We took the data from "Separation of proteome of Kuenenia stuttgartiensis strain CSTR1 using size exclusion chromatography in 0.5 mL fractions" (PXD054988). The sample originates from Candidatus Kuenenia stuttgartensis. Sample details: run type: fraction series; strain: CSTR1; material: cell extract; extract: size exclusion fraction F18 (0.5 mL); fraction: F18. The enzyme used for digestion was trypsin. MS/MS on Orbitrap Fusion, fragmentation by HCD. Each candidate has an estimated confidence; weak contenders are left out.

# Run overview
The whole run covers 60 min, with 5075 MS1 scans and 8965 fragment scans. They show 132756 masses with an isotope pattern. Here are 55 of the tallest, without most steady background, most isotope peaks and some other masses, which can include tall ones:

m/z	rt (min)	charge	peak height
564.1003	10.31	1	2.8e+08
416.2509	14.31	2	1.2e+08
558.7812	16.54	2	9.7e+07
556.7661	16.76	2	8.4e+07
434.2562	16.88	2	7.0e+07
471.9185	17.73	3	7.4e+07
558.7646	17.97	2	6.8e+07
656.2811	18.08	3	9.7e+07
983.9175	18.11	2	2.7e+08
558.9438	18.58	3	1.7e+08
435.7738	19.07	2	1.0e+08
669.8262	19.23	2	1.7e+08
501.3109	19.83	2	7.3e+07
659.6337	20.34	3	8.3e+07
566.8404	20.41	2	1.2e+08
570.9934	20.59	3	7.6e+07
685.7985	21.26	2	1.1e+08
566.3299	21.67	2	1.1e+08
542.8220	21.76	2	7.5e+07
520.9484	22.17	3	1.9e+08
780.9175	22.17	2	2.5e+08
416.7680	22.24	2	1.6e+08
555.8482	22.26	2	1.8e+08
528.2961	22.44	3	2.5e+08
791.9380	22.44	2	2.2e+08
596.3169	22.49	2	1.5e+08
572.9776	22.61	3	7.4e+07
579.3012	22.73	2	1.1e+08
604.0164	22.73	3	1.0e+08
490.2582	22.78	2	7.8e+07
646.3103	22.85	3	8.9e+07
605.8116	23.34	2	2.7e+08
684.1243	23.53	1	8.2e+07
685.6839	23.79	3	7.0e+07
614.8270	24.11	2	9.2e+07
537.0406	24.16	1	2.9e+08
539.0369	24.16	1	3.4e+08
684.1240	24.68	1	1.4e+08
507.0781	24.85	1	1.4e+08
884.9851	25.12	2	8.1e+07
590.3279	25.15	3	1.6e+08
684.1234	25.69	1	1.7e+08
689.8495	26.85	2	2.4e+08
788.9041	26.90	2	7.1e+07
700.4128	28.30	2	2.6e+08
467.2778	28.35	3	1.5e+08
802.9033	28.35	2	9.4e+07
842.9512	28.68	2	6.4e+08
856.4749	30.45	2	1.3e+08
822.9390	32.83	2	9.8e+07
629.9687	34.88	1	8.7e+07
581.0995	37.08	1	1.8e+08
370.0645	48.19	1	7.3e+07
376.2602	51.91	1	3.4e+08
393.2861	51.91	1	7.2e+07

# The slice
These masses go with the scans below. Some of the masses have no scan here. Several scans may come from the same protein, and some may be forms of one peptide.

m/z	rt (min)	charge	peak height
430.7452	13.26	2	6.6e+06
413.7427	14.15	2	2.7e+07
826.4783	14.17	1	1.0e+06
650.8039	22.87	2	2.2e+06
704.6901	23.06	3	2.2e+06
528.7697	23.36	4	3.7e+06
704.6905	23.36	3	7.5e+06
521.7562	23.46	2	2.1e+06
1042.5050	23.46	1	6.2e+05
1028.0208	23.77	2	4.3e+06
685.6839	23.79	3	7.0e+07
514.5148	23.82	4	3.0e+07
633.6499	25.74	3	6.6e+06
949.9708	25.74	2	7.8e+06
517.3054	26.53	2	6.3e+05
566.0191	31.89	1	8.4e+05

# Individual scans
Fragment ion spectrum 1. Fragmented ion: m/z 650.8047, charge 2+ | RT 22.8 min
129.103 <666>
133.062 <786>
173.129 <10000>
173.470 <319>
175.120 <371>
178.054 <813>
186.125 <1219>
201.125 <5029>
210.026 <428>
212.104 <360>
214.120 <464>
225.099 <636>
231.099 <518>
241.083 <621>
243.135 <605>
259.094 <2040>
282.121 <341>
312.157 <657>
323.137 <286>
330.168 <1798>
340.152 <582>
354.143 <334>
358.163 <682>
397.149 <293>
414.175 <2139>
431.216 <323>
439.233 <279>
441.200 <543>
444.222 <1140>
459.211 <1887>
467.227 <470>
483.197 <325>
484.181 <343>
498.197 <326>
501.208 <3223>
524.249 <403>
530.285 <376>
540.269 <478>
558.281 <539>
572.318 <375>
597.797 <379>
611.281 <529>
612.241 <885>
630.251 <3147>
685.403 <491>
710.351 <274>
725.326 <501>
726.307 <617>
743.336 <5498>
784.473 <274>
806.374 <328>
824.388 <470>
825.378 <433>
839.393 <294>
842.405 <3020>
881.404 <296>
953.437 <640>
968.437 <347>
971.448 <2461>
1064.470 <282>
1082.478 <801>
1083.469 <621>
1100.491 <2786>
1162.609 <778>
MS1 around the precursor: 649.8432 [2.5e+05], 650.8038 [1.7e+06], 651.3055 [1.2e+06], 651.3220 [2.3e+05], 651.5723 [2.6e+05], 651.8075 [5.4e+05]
What each peak is: 133.062: y1, 173.129: a2, 201.125: b2, 225.099: internal SH, 231.099: internal EE-CO, 241.083: internal EE-H2O, 243.135: internal LE, 259.094: internal EE, 282.121: internal SHG, 312.157: b3-H2O, 330.168: b3, 340.152: internal EEV-H2O, 354.143: internal ESH, 358.163: internal EEV, 397.149: y4-NH3, 414.175: y4, 431.216: a4, 441.200: b4-H2O, 459.211: b4, 467.227: internal LESH, 483.197: y5-H2O, 484.181: y5-NH3, 501.208: y5, 530.285: a5, 540.269: b5-H2O, 558.281: b5, 612.241: y6-H2O, 630.251: y6, 725.326: y7-H2O, 726.307: y7-NH3, 743.336: y7, 824.388: y8-H2O, 825.378: y8-NH3, 842.405: y8, 953.437: y9-H2O, 971.448: y9, 1082.478: y10-H2O, 1083.469: y10-NH3, 1100.491: y10
Suggested sequence: SLEEVLESHGSN
Confidence: 99%

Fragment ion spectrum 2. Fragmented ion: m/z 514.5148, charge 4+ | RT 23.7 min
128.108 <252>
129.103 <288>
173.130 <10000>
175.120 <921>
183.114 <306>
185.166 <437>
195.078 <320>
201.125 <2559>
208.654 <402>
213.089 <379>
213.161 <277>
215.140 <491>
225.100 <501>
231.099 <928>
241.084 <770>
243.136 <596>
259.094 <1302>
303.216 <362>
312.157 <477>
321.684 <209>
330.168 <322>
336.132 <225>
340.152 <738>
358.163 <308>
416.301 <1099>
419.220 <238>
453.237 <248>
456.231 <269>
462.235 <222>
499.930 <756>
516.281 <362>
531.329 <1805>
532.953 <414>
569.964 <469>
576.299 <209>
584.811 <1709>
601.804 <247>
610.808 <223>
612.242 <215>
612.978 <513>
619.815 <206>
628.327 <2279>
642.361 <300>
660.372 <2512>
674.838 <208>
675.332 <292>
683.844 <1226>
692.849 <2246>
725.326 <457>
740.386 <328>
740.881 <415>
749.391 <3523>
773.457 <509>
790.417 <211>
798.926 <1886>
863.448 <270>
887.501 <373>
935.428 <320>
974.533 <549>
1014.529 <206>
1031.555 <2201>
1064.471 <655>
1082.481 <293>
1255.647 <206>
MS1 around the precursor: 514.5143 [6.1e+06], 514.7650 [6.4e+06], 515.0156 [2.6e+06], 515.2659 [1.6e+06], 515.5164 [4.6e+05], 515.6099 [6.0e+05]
Relative to scan 1, this peptide measures about 754.44 Da heavier. Shared peaks include scan 1's b2 and b3. Moved by the same mass: scan 1's y1 to 887.501 (y7 here), y5 to 1255.647 (y11 here).
What each peak is: 173.130: a2, 175.120: y1, 183.114: b2-H2O, 185.166: internal VL-CO, 201.125: b2, 208.654: y3^2+, 213.161: internal VL, 215.140: internal LE-CO, 225.100: internal SH, 231.099: internal EE-CO, 241.084: internal EE-H2O, 243.136: internal LE, 259.094: internal EE, 303.216: y2, 312.157: b3-H2O, 321.684: y5-H2O^2+, 330.168: b3, 340.152: internal EEV-H2O, 358.163: internal EEV, 416.301: y3, 419.220: y11^3+, 462.235: y12^3+, 499.930: y13^3+, 516.281: y9^2+, 531.329: y4, 532.953: y14^3+, 576.299: y10-NH3^2+, 584.811: y10^2+, 619.815: y11-NH3^2+, 628.327: y11^2+, 642.361: y5-H2O, 660.372: y5, 683.844: y12-H2O^2+, 692.849: y12^2+, 740.386: y13-H2O^2+, 740.881: y13-NH3^2+, 749.391: y13^2+, 773.457: y6, 790.417: y14-NH3^2+, 798.926: y14^2+, 863.448: y15^2+, 887.501: y7, 974.533: y8, 1014.529: y9-NH3, 1031.555: y9, 1255.647: y11
Suggested sequence: SLEEVLESHGSNIEDLKR
Confidence: 99%

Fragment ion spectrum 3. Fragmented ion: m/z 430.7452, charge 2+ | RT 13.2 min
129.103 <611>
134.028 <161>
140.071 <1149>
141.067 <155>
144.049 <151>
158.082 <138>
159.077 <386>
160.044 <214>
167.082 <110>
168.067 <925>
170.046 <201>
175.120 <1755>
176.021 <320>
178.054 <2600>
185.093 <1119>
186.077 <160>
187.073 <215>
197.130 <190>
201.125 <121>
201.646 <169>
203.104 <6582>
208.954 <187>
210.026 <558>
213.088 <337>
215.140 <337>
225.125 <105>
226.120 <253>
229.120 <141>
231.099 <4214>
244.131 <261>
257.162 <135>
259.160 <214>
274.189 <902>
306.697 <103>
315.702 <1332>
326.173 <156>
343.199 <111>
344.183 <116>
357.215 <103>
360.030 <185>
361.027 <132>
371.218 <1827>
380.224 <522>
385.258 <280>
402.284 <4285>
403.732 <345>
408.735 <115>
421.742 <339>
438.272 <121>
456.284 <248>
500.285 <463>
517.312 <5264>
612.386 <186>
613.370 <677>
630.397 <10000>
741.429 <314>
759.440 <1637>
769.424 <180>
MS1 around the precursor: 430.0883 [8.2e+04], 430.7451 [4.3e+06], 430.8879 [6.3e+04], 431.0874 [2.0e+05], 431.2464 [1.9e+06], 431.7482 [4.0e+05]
What each peak is: 175.120: y1, 201.125: internal LD-CO, 203.104: a2, 213.088: b2-H2O, 229.120: internal LD, 231.099: b2, 244.131: internal DK, 257.162: y2-NH3, 259.160: y4^2+, 274.189: y2, 306.697: y5-H2O^2+, 315.702: y5^2+, 326.173: b3-H2O, 343.199: internal DKV, 344.183: b3, 357.215: internal LDK, 371.218: y6-H2O^2+, 380.224: y6^2+, 385.258: y3-NH3, 402.284: y3, 421.742: precursor-H2O^2+, 456.284: internal LDKV, 500.285: y4-NH3, 517.312: y4, 612.386: y5-H2O, 613.370: y5-NH3, 630.397: y5, 741.429: y6-H2O, 759.440: y6
Suggested sequence: TELDKVR
Confidence: 99%

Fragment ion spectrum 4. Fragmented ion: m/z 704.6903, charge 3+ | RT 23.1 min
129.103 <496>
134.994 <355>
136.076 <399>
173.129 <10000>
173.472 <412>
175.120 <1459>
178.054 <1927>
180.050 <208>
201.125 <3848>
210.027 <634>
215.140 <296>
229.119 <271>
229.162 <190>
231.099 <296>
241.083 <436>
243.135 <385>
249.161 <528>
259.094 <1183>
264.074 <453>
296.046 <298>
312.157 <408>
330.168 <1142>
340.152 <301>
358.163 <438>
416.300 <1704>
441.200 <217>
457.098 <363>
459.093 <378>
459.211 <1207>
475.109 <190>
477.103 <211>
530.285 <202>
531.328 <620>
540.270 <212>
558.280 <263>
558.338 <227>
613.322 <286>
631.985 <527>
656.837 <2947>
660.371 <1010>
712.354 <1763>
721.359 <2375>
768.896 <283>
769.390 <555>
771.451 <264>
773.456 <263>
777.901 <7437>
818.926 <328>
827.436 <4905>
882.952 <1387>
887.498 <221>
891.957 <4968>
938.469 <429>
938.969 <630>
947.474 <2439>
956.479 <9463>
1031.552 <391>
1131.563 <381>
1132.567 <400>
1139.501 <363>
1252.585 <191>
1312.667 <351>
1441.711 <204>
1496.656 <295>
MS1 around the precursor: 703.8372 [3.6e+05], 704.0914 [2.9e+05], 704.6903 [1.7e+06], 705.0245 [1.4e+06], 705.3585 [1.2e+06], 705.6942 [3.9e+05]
Against scan 2, the neutral mass is about 57.02 Da heavier. Shared peaks include scan 2's b3, y1, y3, y4, y5, y6, y7 and y9. Shifted by that mass, divided by the ion's charge: that scan's y10^2+ to 613.322, y11 to 1312.667, y11^2+ to 656.837, y12^2+ to 721.359, y13^2+ to 777.901.
What each peak is: 173.129: a2, 175.120: y1, 201.125: b2, 215.140: internal LE-CO, 229.119: internal EV, 231.099: internal EE-CO, 241.083: internal EE-H2O, 243.135: internal LE, 259.094: internal EE, 312.157: b3-H2O, 330.168: b3, 340.152: internal EEV-H2O, 358.163: internal EEV, 416.300: y3, 441.200: b4-H2O, 459.211: b4, 530.285: a5, 531.328: y4, 540.270: b5-H2O, 558.280: b5, 613.322: y10^2+, 656.837: y11^2+, 660.371: y5, 712.354: y12-H2O^2+, 721.359: y12^2+, 768.896: y13-H2O^2+, 769.390: y13-NH3^2+, 773.456: y6, 777.901: y13^2+, 818.926: y14-NH3^2+, 827.436: y14^2+, 882.952: y15-H2O^2+, 887.498: y7, 891.957: y15^2+, 947.474: y16-H2O^2+, 956.479: y16^2+, 1031.552: y9, 1312.667: y11, 1441.711: y12
Suggested sequence: SLEEVLESH[+57.0215]GSNIEDLKR
Confidence: 75%

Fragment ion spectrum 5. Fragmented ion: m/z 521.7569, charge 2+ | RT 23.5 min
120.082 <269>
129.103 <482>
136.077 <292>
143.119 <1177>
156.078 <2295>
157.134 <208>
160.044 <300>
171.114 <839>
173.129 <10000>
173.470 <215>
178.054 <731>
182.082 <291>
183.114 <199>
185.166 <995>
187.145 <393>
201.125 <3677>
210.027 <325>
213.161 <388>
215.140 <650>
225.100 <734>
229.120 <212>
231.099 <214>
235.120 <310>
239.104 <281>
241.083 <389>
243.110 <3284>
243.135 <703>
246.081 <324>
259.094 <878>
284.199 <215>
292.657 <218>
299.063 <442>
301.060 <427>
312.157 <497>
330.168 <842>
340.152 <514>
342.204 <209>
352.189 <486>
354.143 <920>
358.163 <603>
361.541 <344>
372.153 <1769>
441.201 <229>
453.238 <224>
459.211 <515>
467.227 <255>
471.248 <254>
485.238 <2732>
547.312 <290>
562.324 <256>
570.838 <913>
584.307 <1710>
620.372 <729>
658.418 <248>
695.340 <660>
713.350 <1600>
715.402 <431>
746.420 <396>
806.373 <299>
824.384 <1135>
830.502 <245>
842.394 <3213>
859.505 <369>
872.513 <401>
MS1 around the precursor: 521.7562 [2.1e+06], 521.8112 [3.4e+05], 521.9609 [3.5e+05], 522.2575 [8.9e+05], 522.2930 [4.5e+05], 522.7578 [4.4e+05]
Relative to scan 1, the neutral mass is about 258.10 Da lighter. Recurring here: that scan's b2, b3 and b4. Moved by the same mass: scan 1's y4 to 156.078 (y1 here), y5 to 243.110 (y2 here), y6 to 372.153 (y3 here), y7 to 485.238 (y4 here), y8 to 584.307 (y5 here).
What each peak is: 156.078: y1, 173.129: a2, 183.114: b2-H2O, 185.166: internal VL-CO, 201.125: b2, 213.161: internal VL, 215.140: internal LE-CO, 225.100: y2-H2O, 229.120: internal EV, 231.099: internal EE-CO, 241.083: internal EE-H2O, 243.110: y2, 243.135: internal LE, 259.094: internal EE, 292.657: y5^2+, 312.157: b3-H2O, 330.168: b3, 340.152: internal EEV-H2O, 342.204: internal EVL, 354.143: y3-H2O, 358.163: internal EEV, 372.153: y3, 441.201: b4-H2O, 459.211: b4, 467.227: y4-H2O, 471.248: internal LEEV, 485.238: y4, 584.307: y5, 695.340: y6-H2O, 713.350: y6, 824.384: y7-H2O, 842.394: y7
Suggested sequence: SLEEVLESH
Confidence: 99%

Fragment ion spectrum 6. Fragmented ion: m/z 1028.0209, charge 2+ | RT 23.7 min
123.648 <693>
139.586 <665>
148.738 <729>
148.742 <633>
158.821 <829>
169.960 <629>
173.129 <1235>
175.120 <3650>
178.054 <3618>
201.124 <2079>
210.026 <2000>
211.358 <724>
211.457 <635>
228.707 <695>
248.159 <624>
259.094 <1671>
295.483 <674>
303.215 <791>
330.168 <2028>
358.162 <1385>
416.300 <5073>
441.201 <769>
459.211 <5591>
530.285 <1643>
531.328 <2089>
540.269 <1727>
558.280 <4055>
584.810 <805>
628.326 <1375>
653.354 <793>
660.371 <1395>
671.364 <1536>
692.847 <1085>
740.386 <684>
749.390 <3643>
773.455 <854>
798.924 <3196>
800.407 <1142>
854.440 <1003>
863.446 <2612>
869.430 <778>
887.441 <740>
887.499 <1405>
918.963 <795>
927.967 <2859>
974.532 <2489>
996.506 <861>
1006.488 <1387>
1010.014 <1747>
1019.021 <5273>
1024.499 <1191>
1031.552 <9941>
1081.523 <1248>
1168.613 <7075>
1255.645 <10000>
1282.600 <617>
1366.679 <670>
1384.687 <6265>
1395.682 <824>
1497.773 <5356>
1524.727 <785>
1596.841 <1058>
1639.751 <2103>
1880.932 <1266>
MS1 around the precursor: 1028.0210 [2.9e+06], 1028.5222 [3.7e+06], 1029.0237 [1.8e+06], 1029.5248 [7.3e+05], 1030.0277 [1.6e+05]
Same neutral mass as scan 2, at another charge and at about the same time. Shared peaks include that scan's y9, y10^2+, y11, y11^2+, y12^2+, y13^2+, y14^2+ and y15^2+.
What each peak is: 173.129: a2, 175.120: y1, 201.124: b2, 259.094: internal EE, 303.215: y2, 330.168: b3, 358.162: internal EEV, 416.300: y3, 441.201: b4-H2O, 459.211: b4, 530.285: a5, 531.328: y4, 540.269: b5-H2O, 558.280: b5, 584.810: y10^2+, 628.326: y11^2+, 653.354: b6-H2O, 660.371: y5, 671.364: b6, 692.847: y12^2+, 740.386: y13-H2O^2+, 749.390: y13^2+, 773.455: y6, 798.924: y14^2+, 800.407: b7, 854.440: y15-H2O^2+, 863.446: y15^2+, 869.430: b8-H2O, 887.441: b8, 887.499: y7, 918.963: y16-H2O^2+, 927.967: y16^2+, 974.532: y8, 996.506: a9, 1006.488: b9-H2O, 1019.021: precursor-H2O^2+, 1024.499: b9, 1031.552: y9, 1081.523: b10, 1168.613: y10, 1255.645: y11, 1282.600: b12, 1366.679: y12-H2O, 1384.687: y12, 1395.682: b13, 1497.773: y13, 1524.727: b14, 1596.841: y14, 1639.751: b15, 1880.932: b17
Suggested sequence: SLEEVLESHGSNIEDLKR
Confidence: 99%

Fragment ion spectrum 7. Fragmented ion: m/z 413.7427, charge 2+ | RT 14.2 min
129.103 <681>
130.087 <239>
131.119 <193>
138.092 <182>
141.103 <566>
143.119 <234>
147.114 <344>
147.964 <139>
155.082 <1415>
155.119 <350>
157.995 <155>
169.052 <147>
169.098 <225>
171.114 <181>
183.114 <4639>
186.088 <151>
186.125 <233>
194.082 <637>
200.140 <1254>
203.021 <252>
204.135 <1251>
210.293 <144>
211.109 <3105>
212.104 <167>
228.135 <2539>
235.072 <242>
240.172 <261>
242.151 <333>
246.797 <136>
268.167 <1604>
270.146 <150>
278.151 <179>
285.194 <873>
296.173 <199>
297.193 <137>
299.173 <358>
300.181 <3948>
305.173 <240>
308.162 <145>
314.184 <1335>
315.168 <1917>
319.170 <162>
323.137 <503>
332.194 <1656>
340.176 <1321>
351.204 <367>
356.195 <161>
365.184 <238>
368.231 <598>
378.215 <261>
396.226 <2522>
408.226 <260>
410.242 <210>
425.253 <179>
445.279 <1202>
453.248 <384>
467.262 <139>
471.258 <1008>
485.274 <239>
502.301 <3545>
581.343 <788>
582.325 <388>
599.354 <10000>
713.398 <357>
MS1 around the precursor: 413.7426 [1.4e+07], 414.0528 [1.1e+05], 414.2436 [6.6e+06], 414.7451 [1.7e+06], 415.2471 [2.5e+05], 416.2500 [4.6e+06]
What each peak is: 129.103: y1-H2O, 130.087: y1-NH3, 143.119: internal GL-CO, 147.114: y1, 155.082: internal PG, 171.114: internal GL, 186.088: internal QG, 186.125: y2-H2O, 200.140: a2, 204.135: y2, 211.109: b2-NH3, 212.104: internal NP, 228.135: b2, 242.151: internal LQ, 268.167: internal PGL, 297.193: a3, 299.173: internal GLQ, 300.181: y6^2+, 308.162: b3-NH3, 314.184: y3-H2O, 315.168: y3-NH3, 332.194: y3, 356.195: internal GLQG, 365.184: b4-NH3, 396.226: internal PGLQ, 445.279: y4, 453.248: internal PGLQG, 485.274: y5-NH3, 502.301: y5, 582.325: y6-NH3, 599.354: y6, 713.398: y7
Suggested sequence: LNPGLQGK
Confidence: 99%

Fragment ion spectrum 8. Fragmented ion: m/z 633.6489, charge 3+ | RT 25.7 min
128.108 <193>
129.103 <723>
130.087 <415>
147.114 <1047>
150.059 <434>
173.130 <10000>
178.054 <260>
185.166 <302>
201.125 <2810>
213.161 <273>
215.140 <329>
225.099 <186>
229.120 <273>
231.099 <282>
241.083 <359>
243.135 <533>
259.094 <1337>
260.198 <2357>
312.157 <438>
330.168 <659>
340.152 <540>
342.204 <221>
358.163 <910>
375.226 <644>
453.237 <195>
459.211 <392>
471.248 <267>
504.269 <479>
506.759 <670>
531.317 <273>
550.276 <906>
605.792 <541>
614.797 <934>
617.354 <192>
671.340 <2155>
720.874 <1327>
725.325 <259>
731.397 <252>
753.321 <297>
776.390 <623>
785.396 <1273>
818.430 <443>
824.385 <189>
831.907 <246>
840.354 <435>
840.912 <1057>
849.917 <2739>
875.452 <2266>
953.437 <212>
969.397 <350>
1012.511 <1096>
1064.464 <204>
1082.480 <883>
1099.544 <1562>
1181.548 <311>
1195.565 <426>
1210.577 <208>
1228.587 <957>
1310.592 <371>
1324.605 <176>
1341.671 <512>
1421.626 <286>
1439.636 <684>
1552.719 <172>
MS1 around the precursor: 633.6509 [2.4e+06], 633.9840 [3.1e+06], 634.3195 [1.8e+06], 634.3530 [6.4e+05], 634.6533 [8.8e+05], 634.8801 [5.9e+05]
Against scan 6, this peptide measures about 156.10 Da lighter. Recurring here: that scan's b2, b3 and b4. Moved by the same mass: that scan's y2 to 147.114 (y1 here), y3 to 260.198 (y2 here), y4 to 375.226 (y3 here), y5 to 504.269 (y4 here), y6 to 617.354 (y5 here).
What each peak is: 129.103: y1-H2O, 130.087: y1-NH3, 147.114: y1, 173.130: a2, 185.166: internal VL-CO, 201.125: b2, 213.161: internal VL, 215.140: internal LE-CO, 225.099: internal SH, 229.120: internal EV, 231.099: internal EE-CO, 241.083: internal EE-H2O, 243.135: internal LE, 259.094: internal EE, 260.198: y2, 312.157: b3-H2O, 330.168: b3, 340.152: internal EEV-H2O, 342.204: internal EVL, 358.163: internal EEV, 375.226: y3, 459.211: b4, 471.248: internal LEEV, 504.269: y4, 506.759: y9^2+, 550.276: y10^2+, 605.792: y11-H2O^2+, 614.797: y11^2+, 617.354: y5, 671.340: y12^2+, 720.874: y13^2+, 731.397: y6, 776.390: y14-H2O^2+, 785.396: y14^2+, 818.430: y7, 840.912: y15-H2O^2+, 849.917: y15^2+, 875.452: y8, 1012.511: y9, 1099.544: y10, 1210.577: y11-H2O, 1228.587: y11, 1341.671: y12
Suggested sequence: SLEEVLESHGSNIEDLK
Confidence: 99%

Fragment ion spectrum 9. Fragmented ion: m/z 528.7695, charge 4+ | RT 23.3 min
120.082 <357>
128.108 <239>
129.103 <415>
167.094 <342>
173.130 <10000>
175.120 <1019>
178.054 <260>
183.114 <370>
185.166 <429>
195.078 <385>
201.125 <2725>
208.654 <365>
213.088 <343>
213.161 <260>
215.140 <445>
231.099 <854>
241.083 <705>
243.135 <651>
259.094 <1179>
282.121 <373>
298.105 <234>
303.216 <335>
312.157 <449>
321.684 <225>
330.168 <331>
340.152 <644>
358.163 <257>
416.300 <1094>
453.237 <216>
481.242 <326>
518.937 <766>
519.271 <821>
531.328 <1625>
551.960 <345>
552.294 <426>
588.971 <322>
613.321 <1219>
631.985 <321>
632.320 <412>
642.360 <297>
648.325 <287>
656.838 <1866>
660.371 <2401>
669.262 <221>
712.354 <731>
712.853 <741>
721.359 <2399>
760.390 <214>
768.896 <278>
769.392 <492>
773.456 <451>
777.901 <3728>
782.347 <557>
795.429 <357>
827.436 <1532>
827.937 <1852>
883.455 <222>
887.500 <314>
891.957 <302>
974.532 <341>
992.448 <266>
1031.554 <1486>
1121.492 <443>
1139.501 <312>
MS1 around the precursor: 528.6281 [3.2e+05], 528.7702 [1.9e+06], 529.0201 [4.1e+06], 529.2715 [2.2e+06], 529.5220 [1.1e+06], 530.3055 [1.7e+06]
Against scan 2, the neutral mass is about 57.02 Da heavier. Shared peaks include scan 2's y3, y3^2+, y4, y5, y6, y7, y8 and y9. Moved by the same mass, divided by the ion's charge: scan 2's y10^2+ to 613.321, y11^2+ to 656.838, y12^2+ to 721.359, y12^3+ to 481.242, y13^2+ to 777.901.
What each peak is: 173.130: a2, 175.120: y1, 183.114: b2-H2O, 185.166: internal VL-CO, 201.125: b2, 208.654: y3^2+, 213.161: internal VL, 215.140: internal LE-CO, 231.099: internal EE-CO, 241.083: internal EE-H2O, 243.135: internal LE, 259.094: internal EE, 282.121: internal SH[+57.0215], 303.216: y2, 312.157: b3-H2O, 321.684: y5-H2O^2+, 330.168: b3, 340.152: internal EEV-H2O, 358.163: internal EEV, 416.300: y3, 481.242: y12^3+, 518.937: y13^3+, 519.271: y13^3+ iso1, 531.328: y4, 551.960: y14^3+, 552.294: y14^3+ iso1, 613.321: y10^2+, 642.360: y5-H2O, 648.325: y11-NH3^2+, 656.838: y11^2+, 660.371: y5, 712.354: y12-H2O^2+, 712.853: y12-NH3^2+, 721.359: y12^2+, 768.896: y13-H2O^2+, 769.392: y13-NH3^2+, 773.456: y6, 777.901: y13^2+, 827.436: y14^2+, 827.937: y14^2+ iso1, 887.500: y7, 891.957: y15^2+, 974.532: y8, 1031.554: y9
Suggested sequence: SLEEVLESH[+57.0215]GSNIEDLKR
Confidence: 90%

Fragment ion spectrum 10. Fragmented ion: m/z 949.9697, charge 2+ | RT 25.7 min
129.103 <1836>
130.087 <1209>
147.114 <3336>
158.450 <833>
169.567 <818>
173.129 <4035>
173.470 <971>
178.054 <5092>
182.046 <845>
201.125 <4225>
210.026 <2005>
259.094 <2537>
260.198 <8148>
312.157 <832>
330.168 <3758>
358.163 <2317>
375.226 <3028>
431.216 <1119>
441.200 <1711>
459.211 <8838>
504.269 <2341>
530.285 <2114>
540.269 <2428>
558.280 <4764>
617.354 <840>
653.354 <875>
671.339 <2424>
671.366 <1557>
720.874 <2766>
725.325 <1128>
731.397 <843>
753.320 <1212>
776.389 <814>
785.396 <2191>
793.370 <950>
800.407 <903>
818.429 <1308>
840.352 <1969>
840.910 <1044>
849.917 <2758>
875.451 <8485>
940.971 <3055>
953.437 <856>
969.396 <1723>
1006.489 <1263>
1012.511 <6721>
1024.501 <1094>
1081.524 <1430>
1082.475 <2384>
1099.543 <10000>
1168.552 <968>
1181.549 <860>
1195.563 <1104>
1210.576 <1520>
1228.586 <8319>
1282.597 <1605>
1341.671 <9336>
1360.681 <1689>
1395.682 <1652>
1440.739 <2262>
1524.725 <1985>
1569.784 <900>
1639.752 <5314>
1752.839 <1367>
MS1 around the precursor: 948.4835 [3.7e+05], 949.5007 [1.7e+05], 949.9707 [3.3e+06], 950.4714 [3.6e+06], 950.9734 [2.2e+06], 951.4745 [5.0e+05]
The same neutral mass as scan 8, in a different charge state and at about the same time. The peaks in common include scan 8's y9, y10, y11, y12, y12^2+, y13^2+, y14^2+ and y15^2+.
What each peak is: 129.103: y1-H2O, 130.087: y1-NH3, 147.114: y1, 173.129: a2, 201.125: b2, 259.094: internal EE, 260.198: y2, 312.157: b3-H2O, 330.168: b3, 358.163: internal EEV, 375.226: y3, 431.216: a4, 441.200: b4-H2O, 459.211: b4, 504.269: y4, 530.285: a5, 540.269: b5-H2O, 558.280: b5, 617.354: y5, 653.354: b6-H2O, 671.339: y12^2+, 671.366: b6, 720.874: y13^2+, 731.397: y6, 776.389: y14-H2O^2+, 785.396: y14^2+, 800.407: b7, 818.429: y7, 840.910: y15-H2O^2+, 849.917: y15^2+, 875.451: y8, 940.971: precursor-H2O^2+, 1006.489: b9-H2O, 1012.511: y9, 1024.501: b9, 1081.524: b10, 1099.543: y10, 1168.552: b11, 1210.576: y11-H2O, 1228.586: y11, 1282.597: b12, 1341.671: y12, 1395.682: b13, 1440.739: y13, 1524.725: b14, 1569.784: y14, 1639.752: b15, 1752.839: b16
Suggested sequence: SLEEVLESHGSNIEDLK
Confidence: 99%

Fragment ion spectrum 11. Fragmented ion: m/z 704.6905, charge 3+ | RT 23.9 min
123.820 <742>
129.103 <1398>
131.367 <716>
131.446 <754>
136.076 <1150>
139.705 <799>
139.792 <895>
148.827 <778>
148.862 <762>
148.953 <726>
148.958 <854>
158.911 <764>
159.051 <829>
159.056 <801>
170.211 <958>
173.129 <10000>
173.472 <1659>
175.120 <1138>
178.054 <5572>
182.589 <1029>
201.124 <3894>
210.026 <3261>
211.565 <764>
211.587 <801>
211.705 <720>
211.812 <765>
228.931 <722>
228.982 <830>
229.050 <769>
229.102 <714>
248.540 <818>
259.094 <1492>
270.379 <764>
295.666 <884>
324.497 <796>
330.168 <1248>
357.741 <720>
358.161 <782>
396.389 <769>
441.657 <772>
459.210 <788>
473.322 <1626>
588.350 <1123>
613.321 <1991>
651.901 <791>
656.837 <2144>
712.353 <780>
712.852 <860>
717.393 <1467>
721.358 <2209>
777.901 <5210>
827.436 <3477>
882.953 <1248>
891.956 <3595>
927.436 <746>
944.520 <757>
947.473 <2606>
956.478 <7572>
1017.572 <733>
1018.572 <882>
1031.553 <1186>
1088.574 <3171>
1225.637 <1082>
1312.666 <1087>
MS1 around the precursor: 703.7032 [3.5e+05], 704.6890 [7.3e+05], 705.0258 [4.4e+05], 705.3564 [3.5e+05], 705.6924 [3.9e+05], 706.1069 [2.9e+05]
Same neutral mass as scan 9, in a different charge state. A modification may sit on another residue here, which would move the fragments between the two sites. Shared peaks include scan 9's b3, y1, y10^2+, y11^2+, y12^2+, y13^2+, y14^2+ and y15^2+.
What each peak is: 173.129: a2, 175.120: y1, 201.124: b2, 259.094: internal EE, 330.168: b3, 358.161: internal EEV, 459.210: b4, 473.322: y3, 588.350: y4, 613.321: y10^2+, 656.837: y11^2+, 712.353: y12-H2O^2+, 712.852: y12-NH3^2+, 717.393: y5, 721.358: y12^2+, 777.901: y13^2+, 827.436: y14^2+, 882.953: y15-H2O^2+, 891.956: y15^2+, 944.520: y7, 947.473: y16-H2O^2+, 956.478: y16^2+, 1031.553: y8, 1088.574: y9, 1225.637: y10, 1312.666: y11
Suggested sequence: SLEEVLESHGSNIEDLK[+57.0215]R
Confidence: 70%

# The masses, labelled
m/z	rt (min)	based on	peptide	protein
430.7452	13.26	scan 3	TELDKVR	surA
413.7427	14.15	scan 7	LNPGLQGK	surA
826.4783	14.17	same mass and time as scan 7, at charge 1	LNPGLQGK	surA
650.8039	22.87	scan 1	SLEEVLESHGSN	surA
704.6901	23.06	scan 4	SLEEVLESH[+57.0215]GSNIEDLKR (uncertain)	surA, if the peptide is right
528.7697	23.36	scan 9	SLEEVLESH[+57.0215]GSNIEDLKR	surA
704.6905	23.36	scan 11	SLEEVLESHGSNIEDLK[+57.0215]R (uncertain)	surA, if the peptide is right
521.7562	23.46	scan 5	SLEEVLESH	surA
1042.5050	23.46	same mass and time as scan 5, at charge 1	SLEEVLESH	surA
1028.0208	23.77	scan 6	SLEEVLESHGSNIEDLKR	surA
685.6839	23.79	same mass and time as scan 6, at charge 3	SLEEVLESHGSNIEDLKR	surA
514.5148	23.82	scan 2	SLEEVLESHGSNIEDLKR	surA
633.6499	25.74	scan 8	SLEEVLESHGSNIEDLK	surA
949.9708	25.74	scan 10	SLEEVLESHGSNIEDLK	surA
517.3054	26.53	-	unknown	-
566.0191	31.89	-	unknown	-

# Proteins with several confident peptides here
- Scans 1, 2, 3, 5, 6, 7, 8, 9 and 10: 6 peptides of peptidylprolyl isomerase (surA, Q1PW67, Kuenenia stuttgartiensis). These scans cover residues 119-125 and 130-155 of its 333 residues. Scans 4 and 11 may belong here too.